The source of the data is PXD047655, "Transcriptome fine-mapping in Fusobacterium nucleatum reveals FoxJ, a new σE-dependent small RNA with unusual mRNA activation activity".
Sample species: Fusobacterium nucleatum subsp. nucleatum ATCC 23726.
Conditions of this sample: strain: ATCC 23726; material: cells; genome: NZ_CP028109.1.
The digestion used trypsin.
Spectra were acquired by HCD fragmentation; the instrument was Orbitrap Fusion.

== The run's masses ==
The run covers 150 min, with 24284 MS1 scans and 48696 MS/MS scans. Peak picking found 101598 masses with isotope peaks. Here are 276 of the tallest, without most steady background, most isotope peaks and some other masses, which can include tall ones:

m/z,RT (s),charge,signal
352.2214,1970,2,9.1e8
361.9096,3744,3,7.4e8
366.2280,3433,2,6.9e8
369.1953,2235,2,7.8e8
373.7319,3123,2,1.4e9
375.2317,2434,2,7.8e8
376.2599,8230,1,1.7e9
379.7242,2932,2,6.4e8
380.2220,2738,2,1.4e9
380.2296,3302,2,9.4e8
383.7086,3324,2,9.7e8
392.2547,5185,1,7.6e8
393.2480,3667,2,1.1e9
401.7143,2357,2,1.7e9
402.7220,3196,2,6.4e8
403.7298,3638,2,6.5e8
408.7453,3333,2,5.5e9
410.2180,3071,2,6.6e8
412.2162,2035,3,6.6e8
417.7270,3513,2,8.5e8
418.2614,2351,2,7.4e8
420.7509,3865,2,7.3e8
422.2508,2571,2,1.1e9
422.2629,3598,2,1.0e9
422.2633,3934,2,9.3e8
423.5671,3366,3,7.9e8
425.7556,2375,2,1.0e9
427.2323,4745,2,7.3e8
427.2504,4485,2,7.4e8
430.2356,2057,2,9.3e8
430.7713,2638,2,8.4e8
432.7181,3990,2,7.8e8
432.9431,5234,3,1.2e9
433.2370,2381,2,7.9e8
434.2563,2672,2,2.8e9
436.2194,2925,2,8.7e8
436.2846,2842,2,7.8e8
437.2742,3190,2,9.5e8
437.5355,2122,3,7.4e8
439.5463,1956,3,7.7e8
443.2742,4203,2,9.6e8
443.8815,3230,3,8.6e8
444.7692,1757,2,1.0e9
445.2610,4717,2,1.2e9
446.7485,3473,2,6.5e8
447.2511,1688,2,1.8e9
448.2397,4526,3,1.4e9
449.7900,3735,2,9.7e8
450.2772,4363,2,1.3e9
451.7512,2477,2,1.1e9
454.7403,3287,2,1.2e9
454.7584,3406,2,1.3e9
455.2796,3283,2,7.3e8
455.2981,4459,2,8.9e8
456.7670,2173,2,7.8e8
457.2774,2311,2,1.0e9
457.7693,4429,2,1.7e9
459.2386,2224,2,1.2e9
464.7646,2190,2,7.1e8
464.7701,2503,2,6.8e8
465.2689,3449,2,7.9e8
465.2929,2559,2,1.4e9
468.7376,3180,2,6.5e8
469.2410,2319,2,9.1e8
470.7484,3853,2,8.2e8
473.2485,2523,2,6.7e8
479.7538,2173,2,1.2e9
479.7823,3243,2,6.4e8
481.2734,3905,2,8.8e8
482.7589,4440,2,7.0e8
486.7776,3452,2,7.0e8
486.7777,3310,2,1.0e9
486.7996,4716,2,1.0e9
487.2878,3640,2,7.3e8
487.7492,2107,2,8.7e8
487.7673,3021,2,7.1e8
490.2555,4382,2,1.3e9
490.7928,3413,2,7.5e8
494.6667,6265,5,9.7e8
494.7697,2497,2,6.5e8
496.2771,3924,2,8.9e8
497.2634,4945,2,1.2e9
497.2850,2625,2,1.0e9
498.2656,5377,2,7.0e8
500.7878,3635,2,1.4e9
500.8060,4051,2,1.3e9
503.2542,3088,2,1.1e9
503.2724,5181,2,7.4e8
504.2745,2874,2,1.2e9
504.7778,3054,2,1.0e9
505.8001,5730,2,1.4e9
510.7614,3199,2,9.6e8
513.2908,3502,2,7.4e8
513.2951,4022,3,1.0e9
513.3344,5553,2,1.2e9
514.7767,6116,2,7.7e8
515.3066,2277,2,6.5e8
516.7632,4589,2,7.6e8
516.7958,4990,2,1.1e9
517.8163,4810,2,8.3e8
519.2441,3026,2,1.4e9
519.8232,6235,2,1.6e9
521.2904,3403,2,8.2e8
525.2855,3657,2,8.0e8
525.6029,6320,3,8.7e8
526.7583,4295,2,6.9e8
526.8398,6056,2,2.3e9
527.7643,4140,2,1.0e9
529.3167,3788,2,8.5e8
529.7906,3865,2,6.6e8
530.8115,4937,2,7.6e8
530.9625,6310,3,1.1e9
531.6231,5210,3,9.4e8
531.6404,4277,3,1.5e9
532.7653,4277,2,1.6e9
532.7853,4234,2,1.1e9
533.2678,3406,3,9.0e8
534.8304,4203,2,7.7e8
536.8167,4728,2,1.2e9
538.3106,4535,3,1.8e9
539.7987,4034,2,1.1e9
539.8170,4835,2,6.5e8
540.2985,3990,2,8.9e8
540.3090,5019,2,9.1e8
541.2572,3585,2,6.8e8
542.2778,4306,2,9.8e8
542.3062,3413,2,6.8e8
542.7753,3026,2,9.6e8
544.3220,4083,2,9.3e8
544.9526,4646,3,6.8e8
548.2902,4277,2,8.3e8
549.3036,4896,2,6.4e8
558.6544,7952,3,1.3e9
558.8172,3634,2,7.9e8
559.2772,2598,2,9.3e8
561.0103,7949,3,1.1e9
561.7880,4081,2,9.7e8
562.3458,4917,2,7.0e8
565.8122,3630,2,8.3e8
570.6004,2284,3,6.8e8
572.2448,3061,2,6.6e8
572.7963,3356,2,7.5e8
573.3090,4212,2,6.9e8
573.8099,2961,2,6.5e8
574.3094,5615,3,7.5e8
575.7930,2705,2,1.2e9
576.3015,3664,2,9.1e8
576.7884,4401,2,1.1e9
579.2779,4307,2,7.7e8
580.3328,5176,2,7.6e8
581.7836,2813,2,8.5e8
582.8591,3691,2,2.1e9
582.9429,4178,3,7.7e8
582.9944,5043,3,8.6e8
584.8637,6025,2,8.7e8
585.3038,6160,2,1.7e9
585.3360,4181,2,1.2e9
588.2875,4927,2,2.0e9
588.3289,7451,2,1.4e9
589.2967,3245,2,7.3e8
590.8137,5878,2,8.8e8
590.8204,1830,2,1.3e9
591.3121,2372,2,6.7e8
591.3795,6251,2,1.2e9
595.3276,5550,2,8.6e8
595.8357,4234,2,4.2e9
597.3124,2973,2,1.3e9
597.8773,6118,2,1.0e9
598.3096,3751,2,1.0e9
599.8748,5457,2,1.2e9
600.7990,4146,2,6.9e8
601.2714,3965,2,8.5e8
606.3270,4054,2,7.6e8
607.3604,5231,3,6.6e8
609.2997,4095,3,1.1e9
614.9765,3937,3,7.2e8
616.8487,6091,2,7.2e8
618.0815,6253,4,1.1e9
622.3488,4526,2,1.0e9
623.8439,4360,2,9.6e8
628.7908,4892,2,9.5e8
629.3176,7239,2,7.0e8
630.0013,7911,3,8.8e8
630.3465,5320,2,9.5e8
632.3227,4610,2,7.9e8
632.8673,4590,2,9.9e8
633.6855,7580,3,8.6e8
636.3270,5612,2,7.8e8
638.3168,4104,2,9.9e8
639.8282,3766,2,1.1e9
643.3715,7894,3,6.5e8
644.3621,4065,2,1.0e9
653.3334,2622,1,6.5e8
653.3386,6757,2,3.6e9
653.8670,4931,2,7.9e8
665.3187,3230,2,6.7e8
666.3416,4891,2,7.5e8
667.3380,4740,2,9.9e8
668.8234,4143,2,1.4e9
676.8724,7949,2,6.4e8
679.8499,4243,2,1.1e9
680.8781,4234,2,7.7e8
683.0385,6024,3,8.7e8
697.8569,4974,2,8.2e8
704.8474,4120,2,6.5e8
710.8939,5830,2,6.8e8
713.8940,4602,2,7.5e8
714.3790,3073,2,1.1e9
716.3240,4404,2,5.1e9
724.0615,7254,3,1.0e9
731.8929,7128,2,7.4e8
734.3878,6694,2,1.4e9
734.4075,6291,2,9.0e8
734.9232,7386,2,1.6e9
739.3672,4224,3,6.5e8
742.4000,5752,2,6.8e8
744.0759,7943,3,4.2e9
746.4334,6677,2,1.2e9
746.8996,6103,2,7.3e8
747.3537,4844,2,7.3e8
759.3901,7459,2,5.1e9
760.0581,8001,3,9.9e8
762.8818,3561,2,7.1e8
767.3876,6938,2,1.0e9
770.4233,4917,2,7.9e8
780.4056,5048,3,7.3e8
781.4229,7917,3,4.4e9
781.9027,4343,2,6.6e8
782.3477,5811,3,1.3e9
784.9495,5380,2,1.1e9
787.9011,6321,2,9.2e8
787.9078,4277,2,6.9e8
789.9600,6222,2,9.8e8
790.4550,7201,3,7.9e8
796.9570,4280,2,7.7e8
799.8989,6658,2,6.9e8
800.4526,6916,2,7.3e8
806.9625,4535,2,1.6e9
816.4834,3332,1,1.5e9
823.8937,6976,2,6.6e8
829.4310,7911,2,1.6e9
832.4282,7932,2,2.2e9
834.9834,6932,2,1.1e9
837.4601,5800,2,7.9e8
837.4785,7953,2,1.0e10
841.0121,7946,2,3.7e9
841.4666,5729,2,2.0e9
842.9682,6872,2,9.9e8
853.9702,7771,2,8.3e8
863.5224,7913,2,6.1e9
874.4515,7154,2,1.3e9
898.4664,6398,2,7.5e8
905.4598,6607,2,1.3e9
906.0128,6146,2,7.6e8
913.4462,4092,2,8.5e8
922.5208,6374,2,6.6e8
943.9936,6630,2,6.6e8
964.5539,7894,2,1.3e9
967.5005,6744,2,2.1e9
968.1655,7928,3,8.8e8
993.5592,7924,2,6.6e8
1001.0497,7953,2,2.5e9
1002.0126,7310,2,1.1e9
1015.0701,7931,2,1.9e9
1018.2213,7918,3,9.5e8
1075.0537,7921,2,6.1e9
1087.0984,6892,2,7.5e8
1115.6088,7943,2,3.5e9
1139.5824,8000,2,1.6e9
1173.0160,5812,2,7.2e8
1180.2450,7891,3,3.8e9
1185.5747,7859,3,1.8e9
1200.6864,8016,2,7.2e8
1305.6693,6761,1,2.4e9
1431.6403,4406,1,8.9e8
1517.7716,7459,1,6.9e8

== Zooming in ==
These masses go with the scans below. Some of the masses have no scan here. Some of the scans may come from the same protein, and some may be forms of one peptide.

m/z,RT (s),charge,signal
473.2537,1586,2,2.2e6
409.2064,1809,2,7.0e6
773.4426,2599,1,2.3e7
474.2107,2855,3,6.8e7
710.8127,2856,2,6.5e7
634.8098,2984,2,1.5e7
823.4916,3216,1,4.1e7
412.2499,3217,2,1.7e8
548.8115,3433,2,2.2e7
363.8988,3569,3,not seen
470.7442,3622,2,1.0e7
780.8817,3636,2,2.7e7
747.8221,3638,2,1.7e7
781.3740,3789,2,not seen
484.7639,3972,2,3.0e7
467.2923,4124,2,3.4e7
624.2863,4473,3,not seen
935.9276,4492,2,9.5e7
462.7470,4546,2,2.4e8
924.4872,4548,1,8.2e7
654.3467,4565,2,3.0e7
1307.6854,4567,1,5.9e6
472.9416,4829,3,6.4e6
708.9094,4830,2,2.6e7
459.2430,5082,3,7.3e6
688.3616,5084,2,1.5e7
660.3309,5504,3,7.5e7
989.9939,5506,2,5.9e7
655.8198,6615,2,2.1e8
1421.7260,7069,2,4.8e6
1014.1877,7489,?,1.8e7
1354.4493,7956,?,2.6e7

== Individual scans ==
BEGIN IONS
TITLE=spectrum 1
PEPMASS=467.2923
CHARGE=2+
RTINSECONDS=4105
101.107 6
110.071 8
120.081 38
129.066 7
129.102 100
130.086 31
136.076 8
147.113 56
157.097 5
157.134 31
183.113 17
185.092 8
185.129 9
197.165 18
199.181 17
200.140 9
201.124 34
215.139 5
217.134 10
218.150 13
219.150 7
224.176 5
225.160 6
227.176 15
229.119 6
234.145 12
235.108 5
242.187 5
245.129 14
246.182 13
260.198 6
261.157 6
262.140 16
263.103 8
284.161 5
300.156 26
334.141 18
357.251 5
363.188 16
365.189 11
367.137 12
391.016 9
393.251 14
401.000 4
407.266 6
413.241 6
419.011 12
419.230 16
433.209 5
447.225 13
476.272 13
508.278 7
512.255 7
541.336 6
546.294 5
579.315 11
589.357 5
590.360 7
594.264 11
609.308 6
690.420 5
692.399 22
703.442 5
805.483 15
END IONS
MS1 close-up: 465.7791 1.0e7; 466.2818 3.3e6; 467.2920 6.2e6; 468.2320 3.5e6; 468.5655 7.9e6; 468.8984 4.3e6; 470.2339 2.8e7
ID: KLLADFVK
Match confidence: 99%
Close rivals: none found
From: Lipoprotein (HMPREF0397_1998, D5RFL3)
Peaks accounted for: 147.113 = y1, 246.182 = y2, 393.251 = y3, 508.278 = y4, 579.315 = y5, 692.399 = y6, 805.483 = y7, 242.187 = b2, 541.336 = b5, 129.102 = y1-H2O, 130.086 = y1-NH3, 224.176 = b2-H2O, 225.160 = b2-NH3, 101.107 = a1, 300.156 = LAD internal, 334.141 = ADF internal, 413.241 = LLAD internal, 433.209 = ADFV internal, 447.225 = LADF internal, 120.081 = immonium F

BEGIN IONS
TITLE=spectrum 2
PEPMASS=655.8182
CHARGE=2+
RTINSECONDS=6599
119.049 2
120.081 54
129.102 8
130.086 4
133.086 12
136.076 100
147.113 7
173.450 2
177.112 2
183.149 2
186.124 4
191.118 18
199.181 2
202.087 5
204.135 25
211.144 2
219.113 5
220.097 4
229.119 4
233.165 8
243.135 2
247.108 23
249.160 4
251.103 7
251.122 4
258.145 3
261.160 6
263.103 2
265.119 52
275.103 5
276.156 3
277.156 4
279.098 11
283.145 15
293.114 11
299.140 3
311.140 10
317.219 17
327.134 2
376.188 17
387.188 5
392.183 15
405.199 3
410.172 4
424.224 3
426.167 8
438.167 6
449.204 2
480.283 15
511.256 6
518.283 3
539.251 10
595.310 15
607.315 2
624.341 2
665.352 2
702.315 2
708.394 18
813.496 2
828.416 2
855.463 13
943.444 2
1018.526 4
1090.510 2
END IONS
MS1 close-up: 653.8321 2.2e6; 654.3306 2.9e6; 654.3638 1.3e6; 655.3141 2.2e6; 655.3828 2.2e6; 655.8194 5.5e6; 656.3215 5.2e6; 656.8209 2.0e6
ID: EYYFLDYLGK
Match confidence: 99%
Close rivals: none found
From: Lipoprotein (HMPREF0397_1998, D5RFL3)
Peaks accounted for: 147.113 = y1, 204.135 = y2, 317.219 = y3, 480.283 = y4, 595.310 = y5, 708.394 = y6, 855.463 = y7, 1018.526 = y8, 293.114 = b2, 129.102 = y1-H2O, 130.086 = y1-NH3, 186.124 = y2-H2O, 275.103 = b2-H2O, 438.167 = b3-H2O, 265.119 = a2, 229.119 = LD internal, 233.165 = FL-CO internal, 249.160 = YL-CO internal, 251.103 = DY-CO internal, 261.160 = FL internal, 277.156 = YL internal, 279.098 = DY internal, 283.145 = YF-CO internal, 299.140 = YY-CO internal, 311.140 = YF internal, 327.134 = YY internal, 376.188 = FLD internal, 392.183 = LDY internal, 424.224 = YFL internal, 449.204 = DYLG internal, 539.251 = YFLD internal, 120.081 = immonium F, 136.076 = immonium Y
Probably co-isolated: AFFDYFIEEK, 2+, precursor 654.81. Ions: 219.113 = b2, 276.156 = y2, 405.199 = y3, 518.283 = y4, 665.352 = y5, 828.416 = y6, 943.444 = y7, 1090.510 = y8

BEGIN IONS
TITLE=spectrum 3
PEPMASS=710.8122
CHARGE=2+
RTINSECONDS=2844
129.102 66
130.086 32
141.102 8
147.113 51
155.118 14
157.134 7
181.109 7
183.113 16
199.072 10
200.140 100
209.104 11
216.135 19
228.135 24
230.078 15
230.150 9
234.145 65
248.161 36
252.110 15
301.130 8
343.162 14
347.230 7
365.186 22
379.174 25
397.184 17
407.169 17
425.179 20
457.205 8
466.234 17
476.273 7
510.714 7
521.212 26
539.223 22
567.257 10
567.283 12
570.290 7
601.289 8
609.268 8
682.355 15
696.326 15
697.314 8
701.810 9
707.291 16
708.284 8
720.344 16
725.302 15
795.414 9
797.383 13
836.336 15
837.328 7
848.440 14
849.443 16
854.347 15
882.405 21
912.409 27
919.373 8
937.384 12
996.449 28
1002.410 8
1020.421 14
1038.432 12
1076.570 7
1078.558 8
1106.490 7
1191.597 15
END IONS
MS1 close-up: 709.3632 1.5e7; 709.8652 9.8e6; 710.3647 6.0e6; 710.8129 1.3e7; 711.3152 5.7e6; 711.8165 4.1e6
ID: ESAHNWETTMSK
Match confidence: 99%
Close rivals: none found
From: Lipoprotein (HMPREF0397_1998, D5RFL3)
Peaks accounted for: 147.113 = y1, 234.145 = y2, 365.186 = y3, 466.234 = y4, 567.283 = y5, 696.326 = y6, 882.405 = y7, 996.449 = y8, 567.257 = y9++, 425.179 = b4, 539.223 = b5, 725.302 = b6, 854.347 = b7, 129.102 = y1-H2O, 130.086 = y1-NH3, 216.135 = y2-H2O, 199.072 = b2-H2O, 407.169 = b4-H2O, 521.212 = b5-H2O, 707.291 = b6-H2O, 836.336 = b7-H2O, 937.384 = b8-H2O, 1038.432 = b9-H2O, 397.184 = a4, 701.810 = prec-H2O++, 181.109 = AH-CO internal, 209.104 = AH internal, 252.110 = HN internal, 301.130 = NW internal
Probably co-isolated: NIDNLKEDEVTK, 2+, precursor 709.36. Ions: 228.135 = b2, 248.161 = y2, 343.162 = b3, 347.230 = y3, 457.205 = b4, 476.273 = y4, 570.290 = b5, 720.344 = y6, 848.440 = y7

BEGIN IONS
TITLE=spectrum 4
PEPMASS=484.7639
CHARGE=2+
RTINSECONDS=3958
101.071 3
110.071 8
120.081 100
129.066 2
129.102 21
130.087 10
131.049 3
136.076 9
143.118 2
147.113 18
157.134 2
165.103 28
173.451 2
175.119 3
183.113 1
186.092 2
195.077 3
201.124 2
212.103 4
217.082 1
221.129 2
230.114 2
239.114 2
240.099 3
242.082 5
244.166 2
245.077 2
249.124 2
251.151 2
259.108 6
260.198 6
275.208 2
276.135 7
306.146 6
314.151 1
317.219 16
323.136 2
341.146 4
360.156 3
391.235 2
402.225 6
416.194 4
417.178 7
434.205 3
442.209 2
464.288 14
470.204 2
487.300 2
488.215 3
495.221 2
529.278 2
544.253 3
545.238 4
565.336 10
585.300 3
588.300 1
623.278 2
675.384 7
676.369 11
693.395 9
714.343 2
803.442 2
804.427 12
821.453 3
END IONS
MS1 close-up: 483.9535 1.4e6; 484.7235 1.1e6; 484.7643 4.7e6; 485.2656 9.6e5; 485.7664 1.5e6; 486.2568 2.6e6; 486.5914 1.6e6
ID: FQQTFGLK
Match confidence: 99%
Close rivals: none found
From: Outer membrane insertion signal domain protein (HMPREF0397_0690, D5RBV5)
Peaks accounted for: 147.113 = y1, 260.198 = y2, 317.219 = y3, 464.288 = y4, 565.336 = y5, 693.395 = y6, 821.453 = y7, 276.135 = b2, 129.102 = y1-H2O, 130.087 = y1-NH3, 675.384 = y6-H2O, 676.369 = y6-NH3, 803.442 = y7-H2O, 804.427 = y7-NH3, 402.225 = y7-H2O++, 259.108 = b2-NH3, 488.215 = b4-NH3, 212.103 = QT-H2O internal, 221.129 = TF-CO internal, 230.114 = QT internal, 249.124 = TF internal, 306.146 = TFG internal, 434.205 = QTFG internal, 101.071 = immonium Q, 120.081 = immonium F

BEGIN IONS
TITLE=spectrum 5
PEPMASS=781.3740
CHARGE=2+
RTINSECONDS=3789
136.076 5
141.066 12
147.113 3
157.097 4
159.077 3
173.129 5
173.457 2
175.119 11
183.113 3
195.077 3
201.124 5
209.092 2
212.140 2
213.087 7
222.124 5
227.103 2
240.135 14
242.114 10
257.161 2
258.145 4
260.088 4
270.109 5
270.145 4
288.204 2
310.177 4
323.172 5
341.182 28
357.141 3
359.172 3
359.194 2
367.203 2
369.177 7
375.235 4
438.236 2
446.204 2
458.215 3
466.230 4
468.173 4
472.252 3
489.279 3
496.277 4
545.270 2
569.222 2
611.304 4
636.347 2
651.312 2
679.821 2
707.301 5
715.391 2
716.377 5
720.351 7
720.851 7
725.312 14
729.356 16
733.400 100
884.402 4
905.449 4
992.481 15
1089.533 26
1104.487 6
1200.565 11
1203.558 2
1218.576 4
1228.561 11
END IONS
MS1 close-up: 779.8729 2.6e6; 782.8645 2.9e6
ID: ASVTVGYGTN[+0.9840]DSVYK
Match confidence: 95%
Close rivals: none found
From: Outer membrane insertion signal domain protein (HMPREF0397_0690, D5RBV5)
Peaks accounted for: 147.113 = y1, 310.177 = y2, 496.277 = y4, 611.304 = y5, 884.402 = y8, 1104.487 = y10, 1203.558 = y11, 159.077 = b2, 258.145 = b3, 359.194 = b4, 141.066 = b2-H2O, 240.135 = b3-H2O, 341.182 = b4-H2O, 136.076 = immonium Y

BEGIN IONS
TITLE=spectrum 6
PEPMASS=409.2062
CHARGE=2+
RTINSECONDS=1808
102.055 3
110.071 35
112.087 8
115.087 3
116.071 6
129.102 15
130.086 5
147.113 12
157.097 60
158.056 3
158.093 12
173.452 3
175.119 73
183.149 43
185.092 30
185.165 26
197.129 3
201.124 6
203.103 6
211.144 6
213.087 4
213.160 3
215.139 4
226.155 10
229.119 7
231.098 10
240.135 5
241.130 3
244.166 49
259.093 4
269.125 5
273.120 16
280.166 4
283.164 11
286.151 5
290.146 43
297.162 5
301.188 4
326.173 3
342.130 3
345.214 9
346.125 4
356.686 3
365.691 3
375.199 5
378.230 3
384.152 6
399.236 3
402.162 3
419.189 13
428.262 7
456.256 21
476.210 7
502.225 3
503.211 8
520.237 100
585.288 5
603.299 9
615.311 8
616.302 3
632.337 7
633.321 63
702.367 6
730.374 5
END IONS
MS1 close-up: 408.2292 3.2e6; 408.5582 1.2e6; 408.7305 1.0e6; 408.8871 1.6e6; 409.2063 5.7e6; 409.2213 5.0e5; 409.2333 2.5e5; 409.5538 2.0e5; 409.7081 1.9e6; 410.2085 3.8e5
ID: SPITEDR
Match confidence: 99%
Close rivals: none found
From: Outer membrane insertion signal domain protein (HMPREF0397_0690, D5RBV5)
Peaks accounted for: 175.119 = y1, 290.146 = y2, 419.189 = y3, 520.237 = y4, 633.321 = y5, 730.374 = y6, 365.691 = y6++, 185.092 = b2, 158.093 = y1-NH3, 273.120 = y2-NH3, 402.162 = y3-NH3, 502.225 = y4-H2O, 503.211 = y4-NH3, 615.311 = y5-H2O, 356.686 = y6-H2O++, 280.166 = b3-H2O, 157.097 = a2, 183.149 = PI-CO internal, 197.129 = IT-H2O internal, 203.103 = TE-CO internal, 211.144 = PI internal, 213.087 = TE-H2O internal, 215.139 = IT internal, 231.098 = TE internal, 346.125 = TED internal, 102.055 = immonium E, 112.087 = immonium R-NH3
Probably co-isolated: RELGHGSLAER, 3+, precursor 408.89. Ions: 286.151 = b2, 375.199 = y3, 399.236 = b3, 456.256 = b4, 632.337 = y6

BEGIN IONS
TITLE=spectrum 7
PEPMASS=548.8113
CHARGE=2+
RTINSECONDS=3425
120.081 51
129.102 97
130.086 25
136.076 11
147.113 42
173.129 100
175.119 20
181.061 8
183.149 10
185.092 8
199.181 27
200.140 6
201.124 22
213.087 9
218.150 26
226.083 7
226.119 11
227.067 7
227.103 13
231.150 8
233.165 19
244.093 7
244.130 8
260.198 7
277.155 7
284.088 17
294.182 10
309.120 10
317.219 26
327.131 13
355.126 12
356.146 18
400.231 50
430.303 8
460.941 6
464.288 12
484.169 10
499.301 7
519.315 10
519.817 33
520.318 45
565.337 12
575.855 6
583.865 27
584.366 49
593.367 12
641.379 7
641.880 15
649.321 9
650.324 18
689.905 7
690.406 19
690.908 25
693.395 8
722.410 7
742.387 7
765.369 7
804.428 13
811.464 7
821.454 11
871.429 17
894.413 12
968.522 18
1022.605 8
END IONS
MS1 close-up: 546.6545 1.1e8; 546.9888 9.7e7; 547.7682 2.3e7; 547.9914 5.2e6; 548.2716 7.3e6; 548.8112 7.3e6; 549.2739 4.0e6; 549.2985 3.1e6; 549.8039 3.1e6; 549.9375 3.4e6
Against scan 4, the neutral mass is about 128.09 Da heavier. The peaks in common include scan 4's y1, y2, y3, y4, y5, y6 and y7.
ID: KFQQTFGLK
Match confidence: 99%
Close rivals: none found
From: Outer membrane insertion signal domain protein (HMPREF0397_0690, D5RBV5)
Peaks accounted for: 147.113 = y1, 260.198 = y2, 317.219 = y3, 464.288 = y4, 565.337 = y5, 693.395 = y6, 821.454 = y7, 968.522 = y8, 129.102 = y1-H2O, 130.086 = y1-NH3, 804.428 = y7-NH3, 120.081 = immonium F

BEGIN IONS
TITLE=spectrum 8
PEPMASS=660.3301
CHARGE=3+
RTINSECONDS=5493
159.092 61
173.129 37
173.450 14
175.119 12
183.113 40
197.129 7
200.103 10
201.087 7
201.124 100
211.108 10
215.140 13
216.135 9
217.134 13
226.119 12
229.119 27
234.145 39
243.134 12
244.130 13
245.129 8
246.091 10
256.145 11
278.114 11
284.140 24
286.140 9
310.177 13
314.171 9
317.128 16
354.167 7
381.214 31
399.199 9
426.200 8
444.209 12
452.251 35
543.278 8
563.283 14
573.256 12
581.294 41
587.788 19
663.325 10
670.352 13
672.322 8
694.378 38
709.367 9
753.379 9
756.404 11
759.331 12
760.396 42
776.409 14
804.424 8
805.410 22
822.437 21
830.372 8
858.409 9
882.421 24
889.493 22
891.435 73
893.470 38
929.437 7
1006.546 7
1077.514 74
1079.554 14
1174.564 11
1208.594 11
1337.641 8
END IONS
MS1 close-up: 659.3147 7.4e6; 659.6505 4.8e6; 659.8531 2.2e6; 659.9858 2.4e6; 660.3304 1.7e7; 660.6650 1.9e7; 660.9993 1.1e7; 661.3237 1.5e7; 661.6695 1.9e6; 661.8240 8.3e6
ID: EVVADKEEWAQIEAFSK
Match confidence: 99%
Close rivals: none found
From: Lipoprotein (HMPREF0397_1998, D5RFL3)
Peaks accounted for: 234.145 = y2, 381.214 = y3, 452.251 = y4, 581.294 = y5, 694.378 = y6, 822.437 = y7, 893.470 = y8, 1079.554 = y9, 1208.594 = y10, 1337.641 = y11, 229.119 = b2, 216.135 = y2-H2O, 563.283 = y5-H2O, 804.424 = y7-H2O, 805.410 = y7-NH3, 211.108 = b2-H2O, 310.177 = b3-H2O, 753.379 = b7-H2O, 882.421 = b8-H2O, 201.124 = a2, 200.103 = AQ internal, 201.087 = EA internal, 215.140 = IE-CO internal, 243.134 = IE internal, 244.130 = DK internal, 286.140 = VAD internal, 314.171 = IEA internal, 444.209 = ADKE internal, 159.092 = immonium W

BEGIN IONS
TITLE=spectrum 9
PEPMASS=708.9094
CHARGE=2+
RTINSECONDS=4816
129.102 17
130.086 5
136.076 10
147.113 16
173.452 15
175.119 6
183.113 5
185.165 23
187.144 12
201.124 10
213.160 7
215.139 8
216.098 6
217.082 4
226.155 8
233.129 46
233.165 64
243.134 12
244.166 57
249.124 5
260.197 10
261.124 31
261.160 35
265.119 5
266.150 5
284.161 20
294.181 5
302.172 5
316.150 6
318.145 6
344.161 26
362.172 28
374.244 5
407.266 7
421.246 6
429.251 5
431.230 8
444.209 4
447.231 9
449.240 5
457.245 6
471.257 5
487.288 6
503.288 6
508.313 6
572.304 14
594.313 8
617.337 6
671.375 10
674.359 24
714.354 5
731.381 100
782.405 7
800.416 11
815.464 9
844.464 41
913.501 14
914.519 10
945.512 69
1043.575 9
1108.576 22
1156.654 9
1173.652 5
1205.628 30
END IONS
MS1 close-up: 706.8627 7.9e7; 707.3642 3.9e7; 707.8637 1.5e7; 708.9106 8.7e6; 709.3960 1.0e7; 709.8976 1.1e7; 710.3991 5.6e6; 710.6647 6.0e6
ID: FIIEVTNIKDPK
Match confidence: 99%
Close rivals: none found
From: Lipoprotein (HMPREF0397_1998, D5RFL3)
Peaks accounted for: 147.113 = y1, 244.166 = y2, 487.288 = y4, 815.464 = y7, 1043.575 = y9, 1156.654 = y10, 261.160 = b2, 374.244 = b3, 503.288 = b4, 1173.652 = b10, 129.102 = y1-H2O, 130.086 = y1-NH3, 226.155 = y2-H2O, 800.416 = b7-NH3, 913.501 = b8-NH3, 233.165 = a2, 444.209 = EVTN internal, 471.257 = NIKD internal
Probably co-isolated: VLPYTIGGGIGQSR, 2+, precursor 709.39. Ions: 175.119 = y1, 213.160 = b2, 447.231 = y4, 617.337 = y6, 674.359 = y7, 731.381 = y8, 844.464 = y9, 945.512 = y10, 1108.576 = y11, 1205.628 = y12

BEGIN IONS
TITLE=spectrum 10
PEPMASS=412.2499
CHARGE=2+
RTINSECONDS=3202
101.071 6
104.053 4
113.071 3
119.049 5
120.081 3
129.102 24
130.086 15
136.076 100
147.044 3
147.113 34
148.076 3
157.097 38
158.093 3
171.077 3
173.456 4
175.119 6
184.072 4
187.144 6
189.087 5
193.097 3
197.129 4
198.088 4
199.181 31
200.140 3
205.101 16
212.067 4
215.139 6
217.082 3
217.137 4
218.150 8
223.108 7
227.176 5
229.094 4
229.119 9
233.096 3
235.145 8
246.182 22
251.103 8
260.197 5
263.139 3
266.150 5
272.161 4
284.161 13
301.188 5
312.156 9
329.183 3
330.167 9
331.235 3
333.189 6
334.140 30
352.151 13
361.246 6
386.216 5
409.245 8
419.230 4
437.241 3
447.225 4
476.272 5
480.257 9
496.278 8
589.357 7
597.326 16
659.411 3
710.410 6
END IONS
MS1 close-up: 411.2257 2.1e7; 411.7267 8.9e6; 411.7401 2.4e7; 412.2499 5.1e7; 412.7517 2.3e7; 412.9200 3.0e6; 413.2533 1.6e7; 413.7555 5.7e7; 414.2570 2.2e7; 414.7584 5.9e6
ID: ILTSYVK
Match confidence: 99%
Close rivals: none found
From: Lipoprotein (HMPREF0397_1998, D5RFL3)
Peaks accounted for: 147.113 = y1, 246.182 = y2, 409.245 = y3, 496.278 = y4, 597.326 = y5, 710.410 = y6, 227.176 = b2, 129.102 = y1-H2O, 130.086 = y1-NH3, 199.181 = a2, 334.140 = TSY-H2O internal, 352.151 = TSY internal, 136.076 = immonium Y

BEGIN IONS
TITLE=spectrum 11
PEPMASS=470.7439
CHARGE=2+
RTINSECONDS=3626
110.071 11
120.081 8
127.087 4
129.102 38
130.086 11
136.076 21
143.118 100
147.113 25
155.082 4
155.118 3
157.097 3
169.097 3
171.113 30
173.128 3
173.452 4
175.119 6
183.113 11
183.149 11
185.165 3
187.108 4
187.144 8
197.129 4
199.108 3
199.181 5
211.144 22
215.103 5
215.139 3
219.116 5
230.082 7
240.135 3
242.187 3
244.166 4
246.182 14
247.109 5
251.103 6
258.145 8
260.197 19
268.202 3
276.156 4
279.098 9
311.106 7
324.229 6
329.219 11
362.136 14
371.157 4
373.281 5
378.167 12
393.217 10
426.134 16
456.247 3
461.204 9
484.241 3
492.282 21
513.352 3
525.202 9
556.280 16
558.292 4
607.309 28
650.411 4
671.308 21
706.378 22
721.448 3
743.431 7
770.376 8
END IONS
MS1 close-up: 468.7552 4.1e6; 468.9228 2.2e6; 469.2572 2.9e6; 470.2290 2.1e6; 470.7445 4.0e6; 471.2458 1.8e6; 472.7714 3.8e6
ID: GLVDYM[+15.9949]VK
Match confidence: 99%
Close rivals: none found
From: Lipoprotein (HMPREF0397_1998, D5RFL3)
Peaks accounted for: 147.113 = y1, 246.182 = y2, 393.217 = y3, 556.280 = y4, 671.308 = y5, 770.376 = y6, 171.113 = b2, 129.102 = y1-H2O, 130.086 = y1-NH3, 329.219 = y3-CH4SO, 492.282 = y4-CH4SO, 607.309 = y5-CH4SO, 706.378 = y6-CH4SO, 143.118 = a2, 242.187 = a3, 378.167 = VDY internal, 426.134 = DYM[+15.9949] internal, 525.202 = VDYM[+15.9949] internal, 136.076 = immonium Y

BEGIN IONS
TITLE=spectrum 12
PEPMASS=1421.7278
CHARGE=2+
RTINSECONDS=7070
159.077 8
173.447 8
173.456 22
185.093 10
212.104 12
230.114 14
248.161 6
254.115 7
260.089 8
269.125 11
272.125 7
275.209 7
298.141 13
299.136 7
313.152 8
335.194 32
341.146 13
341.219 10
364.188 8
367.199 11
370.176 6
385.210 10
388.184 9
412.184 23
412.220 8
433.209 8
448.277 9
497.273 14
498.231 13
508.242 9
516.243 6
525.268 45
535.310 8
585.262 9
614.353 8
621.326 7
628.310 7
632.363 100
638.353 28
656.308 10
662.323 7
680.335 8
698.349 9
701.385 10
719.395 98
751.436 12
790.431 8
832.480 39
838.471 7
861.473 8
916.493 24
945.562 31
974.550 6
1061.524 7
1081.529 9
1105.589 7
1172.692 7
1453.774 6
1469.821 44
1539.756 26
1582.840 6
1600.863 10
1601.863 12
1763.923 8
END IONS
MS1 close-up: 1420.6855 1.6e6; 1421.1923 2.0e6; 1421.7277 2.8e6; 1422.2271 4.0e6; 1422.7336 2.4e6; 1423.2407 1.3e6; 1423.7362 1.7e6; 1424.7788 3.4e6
ID: GTQTGASLSYLYMPAENIIISPSISTK
Match confidence: 99%
Close rivals: none found
From: Outer membrane insertion signal domain protein (HMPREF0397_0690, D5RBV5)
Peaks accounted for: 248.161 = y2, 335.194 = y3, 448.277 = y4, 535.310 = y5, 632.363 = y6, 719.395 = y7, 832.480 = y8, 945.562 = y9, 1172.692 = y11, 1469.821 = y14, 1600.863 = y15, 1763.923 = y16, 159.077 = b2, 388.184 = b4, 516.243 = b6, 614.353 = y6-H2O, 701.385 = y7-H2O, 269.125 = b3-H2O, 370.176 = b4-H2O, 498.231 = b6-H2O, 585.262 = b7-H2O, 698.349 = b8-H2O, 1061.524 = b11-H2O, 185.093 = SP internal, 212.104 = TQ-H2O internal, 230.114 = TQ internal, 254.115 = SPS-H2O internal, 272.125 = SPS internal, 298.141 = PAE internal, 341.219 = NII internal, 364.188 = LSY internal, 385.210 = ISPS internal, 412.184 = PAEN internal, 525.268 = PAENI internal, 638.353 = PAENII internal, 1601.863 = y15 isotope

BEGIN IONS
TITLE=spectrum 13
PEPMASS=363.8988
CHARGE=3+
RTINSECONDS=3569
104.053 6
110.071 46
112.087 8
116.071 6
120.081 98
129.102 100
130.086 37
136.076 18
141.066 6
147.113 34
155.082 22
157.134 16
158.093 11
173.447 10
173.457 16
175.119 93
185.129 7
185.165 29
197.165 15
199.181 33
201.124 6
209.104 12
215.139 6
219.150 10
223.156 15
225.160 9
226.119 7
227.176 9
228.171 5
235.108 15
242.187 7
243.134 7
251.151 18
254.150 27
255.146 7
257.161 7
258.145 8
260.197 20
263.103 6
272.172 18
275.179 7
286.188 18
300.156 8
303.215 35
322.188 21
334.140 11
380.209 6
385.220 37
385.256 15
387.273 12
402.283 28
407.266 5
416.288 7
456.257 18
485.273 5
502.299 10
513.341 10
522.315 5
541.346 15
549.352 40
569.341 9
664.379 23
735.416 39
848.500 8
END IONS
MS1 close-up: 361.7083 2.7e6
Relative to scan 1, the neutral mass is about 156.10 Da heavier. Recurring here: scan 1's b2. Shifted by that mass: that scan's y1 to 303.215 (y2 here), y2 to 402.283 (y3 here), y3 to 549.352 (y4 here), y4 to 664.379 (y5 here), y5 to 735.416 (y6 here).
ID: KLLADFVKR
Match confidence: 99%
Close rivals: none found
From: Lipoprotein (HMPREF0397_1998, D5RFL3)
Peaks accounted for: 175.119 = y1, 303.215 = y2, 402.283 = y3, 549.352 = y4, 275.179 = y4++, 664.379 = y5, 735.416 = y6, 848.500 = y7, 242.187 = b2, 158.093 = y1-NH3, 286.188 = y2-NH3, 385.256 = y3-NH3, 225.160 = b2-NH3, 300.156 = LAD internal, 334.140 = ADF internal, 112.087 = immonium R-NH3, 120.081 = immonium F

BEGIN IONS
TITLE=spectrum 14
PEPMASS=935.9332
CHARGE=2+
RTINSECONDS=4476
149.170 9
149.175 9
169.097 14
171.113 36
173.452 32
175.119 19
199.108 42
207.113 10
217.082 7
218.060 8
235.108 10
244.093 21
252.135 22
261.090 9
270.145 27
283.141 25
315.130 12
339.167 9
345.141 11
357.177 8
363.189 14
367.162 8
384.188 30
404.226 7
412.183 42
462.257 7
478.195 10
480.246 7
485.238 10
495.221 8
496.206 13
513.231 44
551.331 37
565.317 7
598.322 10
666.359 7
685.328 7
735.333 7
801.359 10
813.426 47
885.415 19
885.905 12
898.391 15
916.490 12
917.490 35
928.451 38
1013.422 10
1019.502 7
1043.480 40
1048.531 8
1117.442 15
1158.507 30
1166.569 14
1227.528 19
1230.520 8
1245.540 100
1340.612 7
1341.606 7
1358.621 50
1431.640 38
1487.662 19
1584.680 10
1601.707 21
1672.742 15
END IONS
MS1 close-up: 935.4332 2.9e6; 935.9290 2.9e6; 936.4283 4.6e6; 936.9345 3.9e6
ID: TPANEISDDDFDRFTK
Match confidence: 90%
Close rivals: none found
From: Lipoprotein (HMPREF0397_1998, D5RFL3)
Peaks accounted for: 551.331 = y4, 666.359 = y5, 813.426 = y6, 928.451 = y7, 1043.480 = y8, 1158.507 = y9, 1245.540 = y10, 1358.621 = y11, 1487.662 = y12, 1601.707 = y13, 801.359 = y13++, 1672.742 = y14, 199.108 = b2, 270.145 = b3, 384.188 = b4, 513.231 = b5, 1227.528 = y10-H2O, 1340.612 = y11-H2O, 1341.606 = y11-NH3, 735.333 = y12-H2O++, 1584.680 = y13-NH3, 252.135 = b3-H2O, 367.162 = b4-NH3, 495.221 = b5-H2O, 496.206 = b5-NH3, 171.113 = a2, 485.238 = a5, 169.097 = PA internal, 244.093 = NE internal, 283.141 = PAN internal, 315.130 = ANE internal, 339.167 = NEI-H2O internal, 357.177 = NEI internal, 412.183 = PANE internal
Probably co-isolated: MESEQVFENNSLVSEK, 2+, precursor 935.43. Ions: 261.090 = b2, 363.189 = y3, 462.257 = y4, 1019.502 = y9, 1166.569 = y10

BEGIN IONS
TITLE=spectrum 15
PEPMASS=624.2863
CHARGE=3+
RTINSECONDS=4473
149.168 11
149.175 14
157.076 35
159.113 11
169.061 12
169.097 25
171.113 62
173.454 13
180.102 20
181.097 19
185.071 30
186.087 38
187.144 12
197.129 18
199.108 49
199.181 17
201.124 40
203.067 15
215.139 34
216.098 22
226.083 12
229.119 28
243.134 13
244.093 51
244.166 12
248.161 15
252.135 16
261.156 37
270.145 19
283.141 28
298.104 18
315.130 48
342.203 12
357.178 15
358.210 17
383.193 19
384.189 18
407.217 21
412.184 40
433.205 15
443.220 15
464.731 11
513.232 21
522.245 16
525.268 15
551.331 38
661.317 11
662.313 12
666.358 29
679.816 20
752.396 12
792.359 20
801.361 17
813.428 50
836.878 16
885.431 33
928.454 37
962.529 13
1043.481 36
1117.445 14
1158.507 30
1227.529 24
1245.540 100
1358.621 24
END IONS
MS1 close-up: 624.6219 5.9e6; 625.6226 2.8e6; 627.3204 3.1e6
Same neutral mass as scan 14, at another charge and at about the same time. The peaks in common include scan 14's y5, y6, y7, y8, y9, y10, y11 and y13++.
ID: TPANEISDDDFDRFTK
Match confidence: 98%
Close rivals: none found
From: Lipoprotein (HMPREF0397_1998, D5RFL3)
Peaks accounted for: 248.161 = y2, 551.331 = y4, 666.358 = y5, 813.428 = y6, 407.217 = y6++, 928.454 = y7, 464.731 = y7++, 1043.481 = y8, 522.245 = y8++, 1158.507 = y9, 1245.540 = y10, 1358.621 = y11, 679.816 = y11++, 801.361 = y13++, 836.878 = y14++, 199.108 = b2, 270.145 = b3, 384.189 = b4, 513.232 = b5, 1227.529 = y10-H2O, 792.359 = y13-H2O++, 181.097 = b2-H2O, 252.135 = b3-H2O, 171.113 = a2, 169.097 = PA internal, 186.087 = AN internal, 201.124 = IS internal, 203.067 = SD internal, 215.139 = EI-CO internal, 216.098 = NE-CO internal, 226.083 = NE-H2O internal, 243.134 = EI internal, 244.093 = NE internal, 283.141 = PAN internal, 315.130 = ANE internal, 357.178 = NEI internal, 412.184 = PANE internal, 525.268 = PANEI internal

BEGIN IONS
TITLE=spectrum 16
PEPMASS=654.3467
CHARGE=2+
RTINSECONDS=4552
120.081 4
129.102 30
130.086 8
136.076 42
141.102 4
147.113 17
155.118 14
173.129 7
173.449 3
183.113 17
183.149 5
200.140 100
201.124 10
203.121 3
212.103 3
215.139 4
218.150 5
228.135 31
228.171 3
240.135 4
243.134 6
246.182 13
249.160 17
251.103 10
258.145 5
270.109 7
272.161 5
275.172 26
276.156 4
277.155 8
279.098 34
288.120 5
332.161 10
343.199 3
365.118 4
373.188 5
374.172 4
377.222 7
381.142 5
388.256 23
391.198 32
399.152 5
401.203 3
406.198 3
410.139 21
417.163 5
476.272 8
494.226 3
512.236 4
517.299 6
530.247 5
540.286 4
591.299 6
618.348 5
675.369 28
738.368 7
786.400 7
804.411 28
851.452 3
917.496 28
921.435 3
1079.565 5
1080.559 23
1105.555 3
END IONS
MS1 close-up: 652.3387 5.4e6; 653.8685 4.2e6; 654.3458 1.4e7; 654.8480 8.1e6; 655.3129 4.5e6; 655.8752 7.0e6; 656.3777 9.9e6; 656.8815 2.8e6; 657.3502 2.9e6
ID: NLYLEGTEIGAK
Match confidence: 99%
Close rivals: none found
From: Outer membrane insertion signal domain protein (HMPREF0397_0690, D5RBV5)
Peaks accounted for: 147.113 = y1, 218.150 = y2, 275.172 = y3, 388.256 = y4, 517.299 = y5, 618.348 = y6, 675.369 = y7, 804.411 = y8, 917.496 = y9, 1080.559 = y10, 228.135 = b2, 391.198 = b3, 129.102 = y1-H2O, 130.086 = y1-NH3, 201.124 = y2-NH3, 258.145 = y3-NH3, 786.400 = y8-H2O, 373.188 = b3-H2O, 374.172 = b3-NH3, 200.140 = a2, 215.139 = LE-CO internal, 243.134 = LE internal, 249.160 = LY-CO internal, 270.109 = EGT-H2O internal, 277.155 = LY internal, 288.120 = EGT internal, 401.203 = LEGT internal, 406.198 = YLE internal, 417.163 = EGTE internal, 136.076 = immonium Y

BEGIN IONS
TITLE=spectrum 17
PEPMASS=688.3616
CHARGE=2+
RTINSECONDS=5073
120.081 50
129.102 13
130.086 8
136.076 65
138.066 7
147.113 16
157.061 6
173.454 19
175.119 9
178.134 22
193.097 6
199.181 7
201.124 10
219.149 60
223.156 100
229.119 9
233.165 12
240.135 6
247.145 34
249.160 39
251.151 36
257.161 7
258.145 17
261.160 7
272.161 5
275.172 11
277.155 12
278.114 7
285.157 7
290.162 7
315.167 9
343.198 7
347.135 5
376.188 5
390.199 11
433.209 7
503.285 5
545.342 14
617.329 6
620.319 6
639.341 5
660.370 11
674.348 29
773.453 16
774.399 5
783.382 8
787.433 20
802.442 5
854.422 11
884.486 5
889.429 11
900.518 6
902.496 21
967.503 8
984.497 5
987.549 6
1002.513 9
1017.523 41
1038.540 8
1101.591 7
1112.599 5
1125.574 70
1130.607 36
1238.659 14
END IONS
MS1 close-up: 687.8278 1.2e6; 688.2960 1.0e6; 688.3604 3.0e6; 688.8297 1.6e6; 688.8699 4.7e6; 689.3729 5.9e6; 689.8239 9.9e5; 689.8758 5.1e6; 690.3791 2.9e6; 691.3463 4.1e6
ID: HISALAYLNMSR
Match confidence: 99%
Close rivals: none found
From: Outer membrane insertion signal domain protein (HMPREF0397_0690, D5RBV5)
Peaks accounted for: 175.119 = y1, 620.319 = y5, 783.382 = y6, 854.422 = y7, 967.503 = y8, 1038.540 = y9, 1125.574 = y10, 1238.659 = y11, 251.151 = b2, 223.156 = a2, 272.161 = ISA internal, 343.198 = SALA internal, 136.076 = immonium Y
Probably co-isolated: VFLDEIDRIEK, 2+, precursor 688.88. Ions: 147.113 = y1, 247.145 = b2, 545.342 = y4, 660.370 = y5, 773.453 = y6, 902.496 = y7, 1017.523 = y8, 1101.591 = b9, 1130.607 = y9

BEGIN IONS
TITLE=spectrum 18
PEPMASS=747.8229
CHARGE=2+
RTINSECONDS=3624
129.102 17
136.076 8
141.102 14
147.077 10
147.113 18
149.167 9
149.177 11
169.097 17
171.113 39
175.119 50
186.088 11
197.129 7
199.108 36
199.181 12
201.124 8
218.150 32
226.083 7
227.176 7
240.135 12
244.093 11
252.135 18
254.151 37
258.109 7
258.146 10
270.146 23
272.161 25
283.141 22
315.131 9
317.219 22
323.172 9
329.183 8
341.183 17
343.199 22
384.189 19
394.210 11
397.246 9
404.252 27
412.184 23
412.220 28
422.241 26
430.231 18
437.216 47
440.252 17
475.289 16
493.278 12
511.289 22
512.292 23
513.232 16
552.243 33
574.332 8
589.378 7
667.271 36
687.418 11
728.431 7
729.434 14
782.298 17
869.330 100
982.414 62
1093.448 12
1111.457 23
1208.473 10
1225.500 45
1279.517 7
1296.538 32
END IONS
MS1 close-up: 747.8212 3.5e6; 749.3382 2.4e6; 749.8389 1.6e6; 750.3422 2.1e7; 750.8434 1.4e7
Relative to scan 15, the neutral mass is about 376.21 Da lighter. The peaks in common include scan 15's b2, b3, b4 and b5. Shifted by that mass: that scan's y4 to 175.119 (y1 here), y6 to 437.216 (y3 here), y7 to 552.243 (y4 here), y8 to 667.271 (y5 here), y9 to 782.298 (y6 here).
ID: TPANEISDDDFDR
Match confidence: 99%
Close rivals: none found
From: Lipoprotein (HMPREF0397_1998, D5RFL3)
Peaks accounted for: 175.119 = y1, 437.216 = y3, 552.243 = y4, 667.271 = y5, 782.298 = y6, 869.330 = y7, 982.414 = y8, 1111.457 = y9, 1225.500 = y10, 1296.538 = y11, 199.108 = b2, 270.146 = b3, 384.189 = b4, 513.232 = b5, 1093.448 = y9-H2O, 1208.473 = y10-NH3, 1279.517 = y11-NH3, 252.135 = b3-H2O, 171.113 = a2, 141.102 = PA-CO internal, 169.097 = PA internal, 186.088 = AN internal, 201.124 = IS internal, 226.083 = NE-H2O internal, 244.093 = NE internal, 283.141 = PAN internal, 315.131 = ANE internal, 412.184 = PANE internal

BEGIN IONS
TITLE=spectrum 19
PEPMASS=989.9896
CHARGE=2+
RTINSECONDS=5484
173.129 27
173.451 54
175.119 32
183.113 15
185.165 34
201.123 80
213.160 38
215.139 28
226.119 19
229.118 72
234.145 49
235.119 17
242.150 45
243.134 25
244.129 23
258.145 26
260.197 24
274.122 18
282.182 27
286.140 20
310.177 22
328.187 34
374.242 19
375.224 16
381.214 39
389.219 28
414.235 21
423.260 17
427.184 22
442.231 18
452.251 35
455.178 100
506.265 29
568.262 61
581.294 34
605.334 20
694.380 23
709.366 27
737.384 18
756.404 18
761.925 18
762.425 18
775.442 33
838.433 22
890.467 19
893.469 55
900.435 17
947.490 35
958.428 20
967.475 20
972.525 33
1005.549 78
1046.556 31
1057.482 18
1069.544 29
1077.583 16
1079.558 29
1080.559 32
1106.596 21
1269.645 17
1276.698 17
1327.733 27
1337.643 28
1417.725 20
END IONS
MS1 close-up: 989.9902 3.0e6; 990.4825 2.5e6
Same neutral mass as scan 8, at another charge and at about the same time. The peaks in common include scan 8's y2, y3, y4, y5, y6, y8, y9 and y11.
ID: EVVADKEEWAQIEAFSK
Match confidence: 99%
Close rivals: none found
From: Lipoprotein (HMPREF0397_1998, D5RFL3)
Peaks accounted for: 234.145 = y2, 381.214 = y3, 452.251 = y4, 581.294 = y5, 694.380 = y6, 893.469 = y8, 1079.558 = y9, 1337.643 = y11, 229.118 = b2, 328.187 = b3, 900.435 = b8, 310.177 = b3-H2O, 201.123 = a2, 286.140 = VAD internal, 414.235 = VADK internal, 442.231 = AQIE internal, 1080.559 = y9 isotope

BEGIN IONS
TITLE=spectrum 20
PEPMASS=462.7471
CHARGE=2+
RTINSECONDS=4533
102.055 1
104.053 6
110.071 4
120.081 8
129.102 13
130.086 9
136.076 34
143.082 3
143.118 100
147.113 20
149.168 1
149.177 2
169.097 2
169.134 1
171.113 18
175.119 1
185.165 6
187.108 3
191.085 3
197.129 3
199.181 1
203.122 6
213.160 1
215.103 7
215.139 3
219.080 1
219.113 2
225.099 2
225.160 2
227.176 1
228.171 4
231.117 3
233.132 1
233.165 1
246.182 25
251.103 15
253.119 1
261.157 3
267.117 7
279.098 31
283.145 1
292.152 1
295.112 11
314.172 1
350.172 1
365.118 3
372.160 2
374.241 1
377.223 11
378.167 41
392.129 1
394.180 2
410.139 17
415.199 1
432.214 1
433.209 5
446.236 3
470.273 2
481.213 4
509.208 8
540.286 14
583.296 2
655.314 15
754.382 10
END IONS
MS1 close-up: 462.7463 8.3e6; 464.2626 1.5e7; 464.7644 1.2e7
Against scan 11, the neutral mass is about 15.99 Da lighter. Shared peaks include that scan's b2, y1 and y2. Moved by the same mass: scan 11's y3 to 377.223, y4 to 540.286, y5 to 655.314, y6 to 754.382.
ID: GLVDYMVK
Match confidence: 99%
Close rivals: none found
From: Lipoprotein (HMPREF0397_1998, D5RFL3)
Peaks accounted for: 147.113 = y1, 246.182 = y2, 377.223 = y3, 540.286 = y4, 655.314 = y5, 754.382 = y6, 171.113 = b2, 129.102 = y1-H2O, 130.086 = y1-NH3, 228.171 = y2-H2O, 143.118 = a2, 185.165 = LV-CO internal, 187.108 = VD-CO internal, 203.122 = MV-CO internal, 213.160 = LV internal, 215.103 = VD internal, 231.117 = MV internal, 251.103 = DY-CO internal, 267.117 = YM-CO internal, 279.098 = DY internal, 295.112 = YM internal, 378.167 = VDY internal, 394.180 = YMV internal, 410.139 = DYM internal, 509.208 = VDYM internal, 104.053 = immonium M, 136.076 = immonium Y

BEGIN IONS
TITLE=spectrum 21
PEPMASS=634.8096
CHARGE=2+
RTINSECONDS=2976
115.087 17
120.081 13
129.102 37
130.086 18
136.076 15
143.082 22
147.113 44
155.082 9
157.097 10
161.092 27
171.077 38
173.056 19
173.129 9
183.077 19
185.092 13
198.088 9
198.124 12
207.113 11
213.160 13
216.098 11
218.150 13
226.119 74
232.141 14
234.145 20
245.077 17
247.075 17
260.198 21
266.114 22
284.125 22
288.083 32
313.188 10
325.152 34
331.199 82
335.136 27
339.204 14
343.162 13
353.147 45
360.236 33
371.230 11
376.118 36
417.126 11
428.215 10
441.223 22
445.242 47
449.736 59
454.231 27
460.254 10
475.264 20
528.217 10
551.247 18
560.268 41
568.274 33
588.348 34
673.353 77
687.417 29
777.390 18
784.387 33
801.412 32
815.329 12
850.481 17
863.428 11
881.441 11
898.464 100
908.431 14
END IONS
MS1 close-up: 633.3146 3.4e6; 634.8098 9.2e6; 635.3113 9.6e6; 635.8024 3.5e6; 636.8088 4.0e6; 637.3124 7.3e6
ID: [-17.0265]-QATSPQLDNPSK
Match confidence: 99%
Close rivals: none found
From: Lipoprotein (HMPREF0397_1998, D5RFL3)
Peaks accounted for: 147.113 = y1, 234.145 = y2, 331.199 = y3, 445.242 = y4, 560.268 = y5, 673.353 = y6, 801.412 = y7, 898.464 = y8, 449.736 = y8++, 183.077 = b2, 284.125 = b3, 129.102 = y1-H2O, 130.086 = y1-NH3, 313.188 = y3-H2O, 428.215 = y4-NH3, 784.387 = y7-NH3, 881.441 = y8-NH3, 441.223 = y8-NH3++, 266.114 = b3-H2O, 353.147 = b4-H2O, 155.082 = a2, 157.097 = SP-CO internal, 185.092 = SP internal, 198.124 = PQ-CO internal, 226.119 = PQ internal, 339.204 = PQL internal, 343.162 = LDN internal, 454.231 = PQLD internal, 568.274 = PQLDN internal

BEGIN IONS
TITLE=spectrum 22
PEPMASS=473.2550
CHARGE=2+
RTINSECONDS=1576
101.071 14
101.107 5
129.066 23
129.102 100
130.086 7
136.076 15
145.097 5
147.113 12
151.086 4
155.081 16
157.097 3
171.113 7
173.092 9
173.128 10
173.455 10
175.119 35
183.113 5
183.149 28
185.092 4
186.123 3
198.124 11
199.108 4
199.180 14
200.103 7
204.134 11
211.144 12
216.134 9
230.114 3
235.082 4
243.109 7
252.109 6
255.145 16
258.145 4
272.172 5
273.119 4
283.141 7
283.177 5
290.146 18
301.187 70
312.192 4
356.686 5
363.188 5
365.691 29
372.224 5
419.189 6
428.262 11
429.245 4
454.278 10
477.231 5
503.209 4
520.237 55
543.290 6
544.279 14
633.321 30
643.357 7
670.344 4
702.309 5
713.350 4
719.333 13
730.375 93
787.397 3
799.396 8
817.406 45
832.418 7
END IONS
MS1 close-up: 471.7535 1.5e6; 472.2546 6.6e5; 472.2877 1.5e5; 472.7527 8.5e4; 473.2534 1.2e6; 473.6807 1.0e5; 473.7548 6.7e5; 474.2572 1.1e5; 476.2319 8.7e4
Compared with scan 6, the neutral mass is about 128.10 Da heavier. Shared peaks include scan 6's y1, y2, y3, y4, y5, y6 and y6++.
ID: KSPITEDR
Match confidence: 99%
Close rivals: none found
From: Outer membrane insertion signal domain protein (HMPREF0397_0690, D5RBV5)
Peaks accounted for: 175.119 = y1, 290.146 = y2, 419.189 = y3, 520.237 = y4, 633.321 = y5, 730.375 = y6, 365.691 = y6++, 817.406 = y7, 216.134 = b2, 273.119 = y2-NH3, 503.209 = y4-NH3, 252.109 = y4-NH3++, 713.350 = y6-NH3, 356.686 = y6-H2O++, 799.396 = y7-H2O, 198.124 = b2-H2O, 199.108 = b2-NH3, 101.107 = a1, 157.097 = SP-CO internal, 183.149 = PI-CO internal, 185.092 = SP internal, 211.144 = PI internal, 312.192 = PIT internal
Probably co-isolated: GAATVNGAPGK, 2+, precursor 471.75. Ions: 129.066 = b2, 147.113 = y1, 200.103 = b3, 204.134 = y2, 301.187 = y3, 372.224 = y4, 429.245 = y5, 543.290 = y6

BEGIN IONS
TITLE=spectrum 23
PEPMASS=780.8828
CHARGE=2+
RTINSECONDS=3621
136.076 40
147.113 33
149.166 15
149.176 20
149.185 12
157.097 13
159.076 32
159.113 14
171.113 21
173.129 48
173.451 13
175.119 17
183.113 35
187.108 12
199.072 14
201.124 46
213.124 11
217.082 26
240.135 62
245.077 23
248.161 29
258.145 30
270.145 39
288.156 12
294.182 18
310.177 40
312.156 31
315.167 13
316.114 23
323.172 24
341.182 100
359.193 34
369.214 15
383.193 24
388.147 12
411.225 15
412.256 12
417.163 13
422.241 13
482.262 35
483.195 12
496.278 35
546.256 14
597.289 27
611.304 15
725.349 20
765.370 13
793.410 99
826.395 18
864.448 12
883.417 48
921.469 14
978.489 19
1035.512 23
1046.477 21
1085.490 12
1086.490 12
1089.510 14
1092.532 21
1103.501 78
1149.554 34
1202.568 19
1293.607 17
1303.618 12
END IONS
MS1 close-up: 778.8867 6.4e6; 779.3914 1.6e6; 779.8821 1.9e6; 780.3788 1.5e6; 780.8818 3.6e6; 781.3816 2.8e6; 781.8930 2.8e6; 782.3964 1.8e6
Compared with scan 5, this peptide measures about 0.98 Da lighter. Recurring here: that scan's b2, b3, b4, y1, y2, y4 and y5. Moved by the same mass: scan 5's y8 to 883.417, y10 to 1103.501, y11 to 1202.568.
ID: ASVTVGYGTNDSVYK
Match confidence: 99%
Close rivals: none found
From: Outer membrane insertion signal domain protein (HMPREF0397_0690, D5RBV5)
Peaks accounted for: 147.113 = y1, 310.177 = y2, 496.278 = y4, 611.304 = y5, 725.349 = y6, 826.395 = y7, 883.417 = y8, 1046.477 = y9, 1103.501 = y10, 1202.568 = y11, 1303.618 = y12, 159.076 = b2, 258.145 = b3, 359.193 = b4, 1085.490 = y10-H2O, 240.135 = b3-H2O, 341.182 = b4-H2O, 157.097 = VG internal, 159.113 = SV-CO internal, 173.129 = VT-CO internal, 183.113 = VT-H2O internal, 187.108 = SV internal, 201.124 = VT internal, 270.145 = SVT-H2O internal, 288.156 = SVT internal, 388.147 = GTND internal, 136.076 = immonium Y, 1086.490 = y10-H2O isotope

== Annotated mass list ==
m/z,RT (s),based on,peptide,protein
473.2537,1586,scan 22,KSPITEDR,Outer membrane insertion signal domain protein (D5RBV5)
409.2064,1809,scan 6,SPITEDR,Outer membrane insertion signal domain protein (D5RBV5)
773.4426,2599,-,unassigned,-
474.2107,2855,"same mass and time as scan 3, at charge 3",ESAHNWETTMSK,Lipoprotein (D5RFL3)
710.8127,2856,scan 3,ESAHNWETTMSK,Lipoprotein (D5RFL3)
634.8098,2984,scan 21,[-17.0265]-QATSPQLDNPSK,Lipoprotein (D5RFL3)
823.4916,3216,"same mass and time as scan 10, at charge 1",ILTSYVK,Lipoprotein (D5RFL3)
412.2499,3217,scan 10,ILTSYVK,Lipoprotein (D5RFL3)
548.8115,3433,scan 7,KFQQTFGLK,Outer membrane insertion signal domain protein (D5RBV5)
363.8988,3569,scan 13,KLLADFVKR,Lipoprotein (D5RFL3)
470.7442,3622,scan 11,GLVDYM[+15.9949]VK,Lipoprotein (D5RFL3)
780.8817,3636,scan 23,ASVTVGYGTNDSVYK,Outer membrane insertion signal domain protein (D5RBV5)
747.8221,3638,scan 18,TPANEISDDDFDR,Lipoprotein (D5RFL3)
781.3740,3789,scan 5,ASVTVGYGTN[+0.9840]DSVYK,Outer membrane insertion signal domain protein (D5RBV5)
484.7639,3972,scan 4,FQQTFGLK,Outer membrane insertion signal domain protein (D5RBV5)
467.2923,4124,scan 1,KLLADFVK,Lipoprotein (D5RFL3)
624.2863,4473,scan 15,TPANEISDDDFDRFTK,Lipoprotein (D5RFL3)
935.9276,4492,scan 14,TPANEISDDDFDRFTK,Lipoprotein (D5RFL3)
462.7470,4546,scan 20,GLVDYMVK,Lipoprotein (D5RFL3)
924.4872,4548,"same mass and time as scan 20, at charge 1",GLVDYMVK,Lipoprotein (D5RFL3)
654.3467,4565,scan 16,NLYLEGTEIGAK,Outer membrane insertion signal domain protein (D5RBV5)
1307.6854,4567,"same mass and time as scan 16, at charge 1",NLYLEGTEIGAK,Outer membrane insertion signal domain protein (D5RBV5)
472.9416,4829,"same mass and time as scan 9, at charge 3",FIIEVTNIKDPK,Lipoprotein (D5RFL3)
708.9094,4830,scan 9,FIIEVTNIKDPK,Lipoprotein (D5RFL3)
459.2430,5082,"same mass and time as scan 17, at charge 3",HISALAYLNMSR,Outer membrane insertion signal domain protein (D5RBV5)
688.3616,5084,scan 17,HISALAYLNMSR,Outer membrane insertion signal domain protein (D5RBV5)
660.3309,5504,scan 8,EVVADKEEWAQIEAFSK,Lipoprotein (D5RFL3)
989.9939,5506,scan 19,EVVADKEEWAQIEAFSK,Lipoprotein (D5RFL3)
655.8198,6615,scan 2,EYYFLDYLGK,Lipoprotein (D5RFL3)
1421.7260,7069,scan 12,GTQTGASLSYLYMPAENIIISPSISTK,Outer membrane insertion signal domain protein (D5RBV5)
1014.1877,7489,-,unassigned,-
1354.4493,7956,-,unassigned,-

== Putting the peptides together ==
- Scans 1, 2, 3, 8, 9, 10, 11, 13, 14, 15, 18, 19, 20 and 21: 11 peptides of Lipoprotein (HMPREF0397_1998, D5RFL3). These scans cover residues 36-47, 78-110, 116-147, 151-167 and 181-189 of its 248 residues.
- Scans 4, 5, 6, 7, 12, 16, 17, 22 and 23: 8 peptides of Outer membrane insertion signal domain protein (HMPREF0397_0690, D5RBV5). These scans cover residues 24-38, 55-66, 103-111, 135-161, 208-219 and 226-233 of its 246 residues.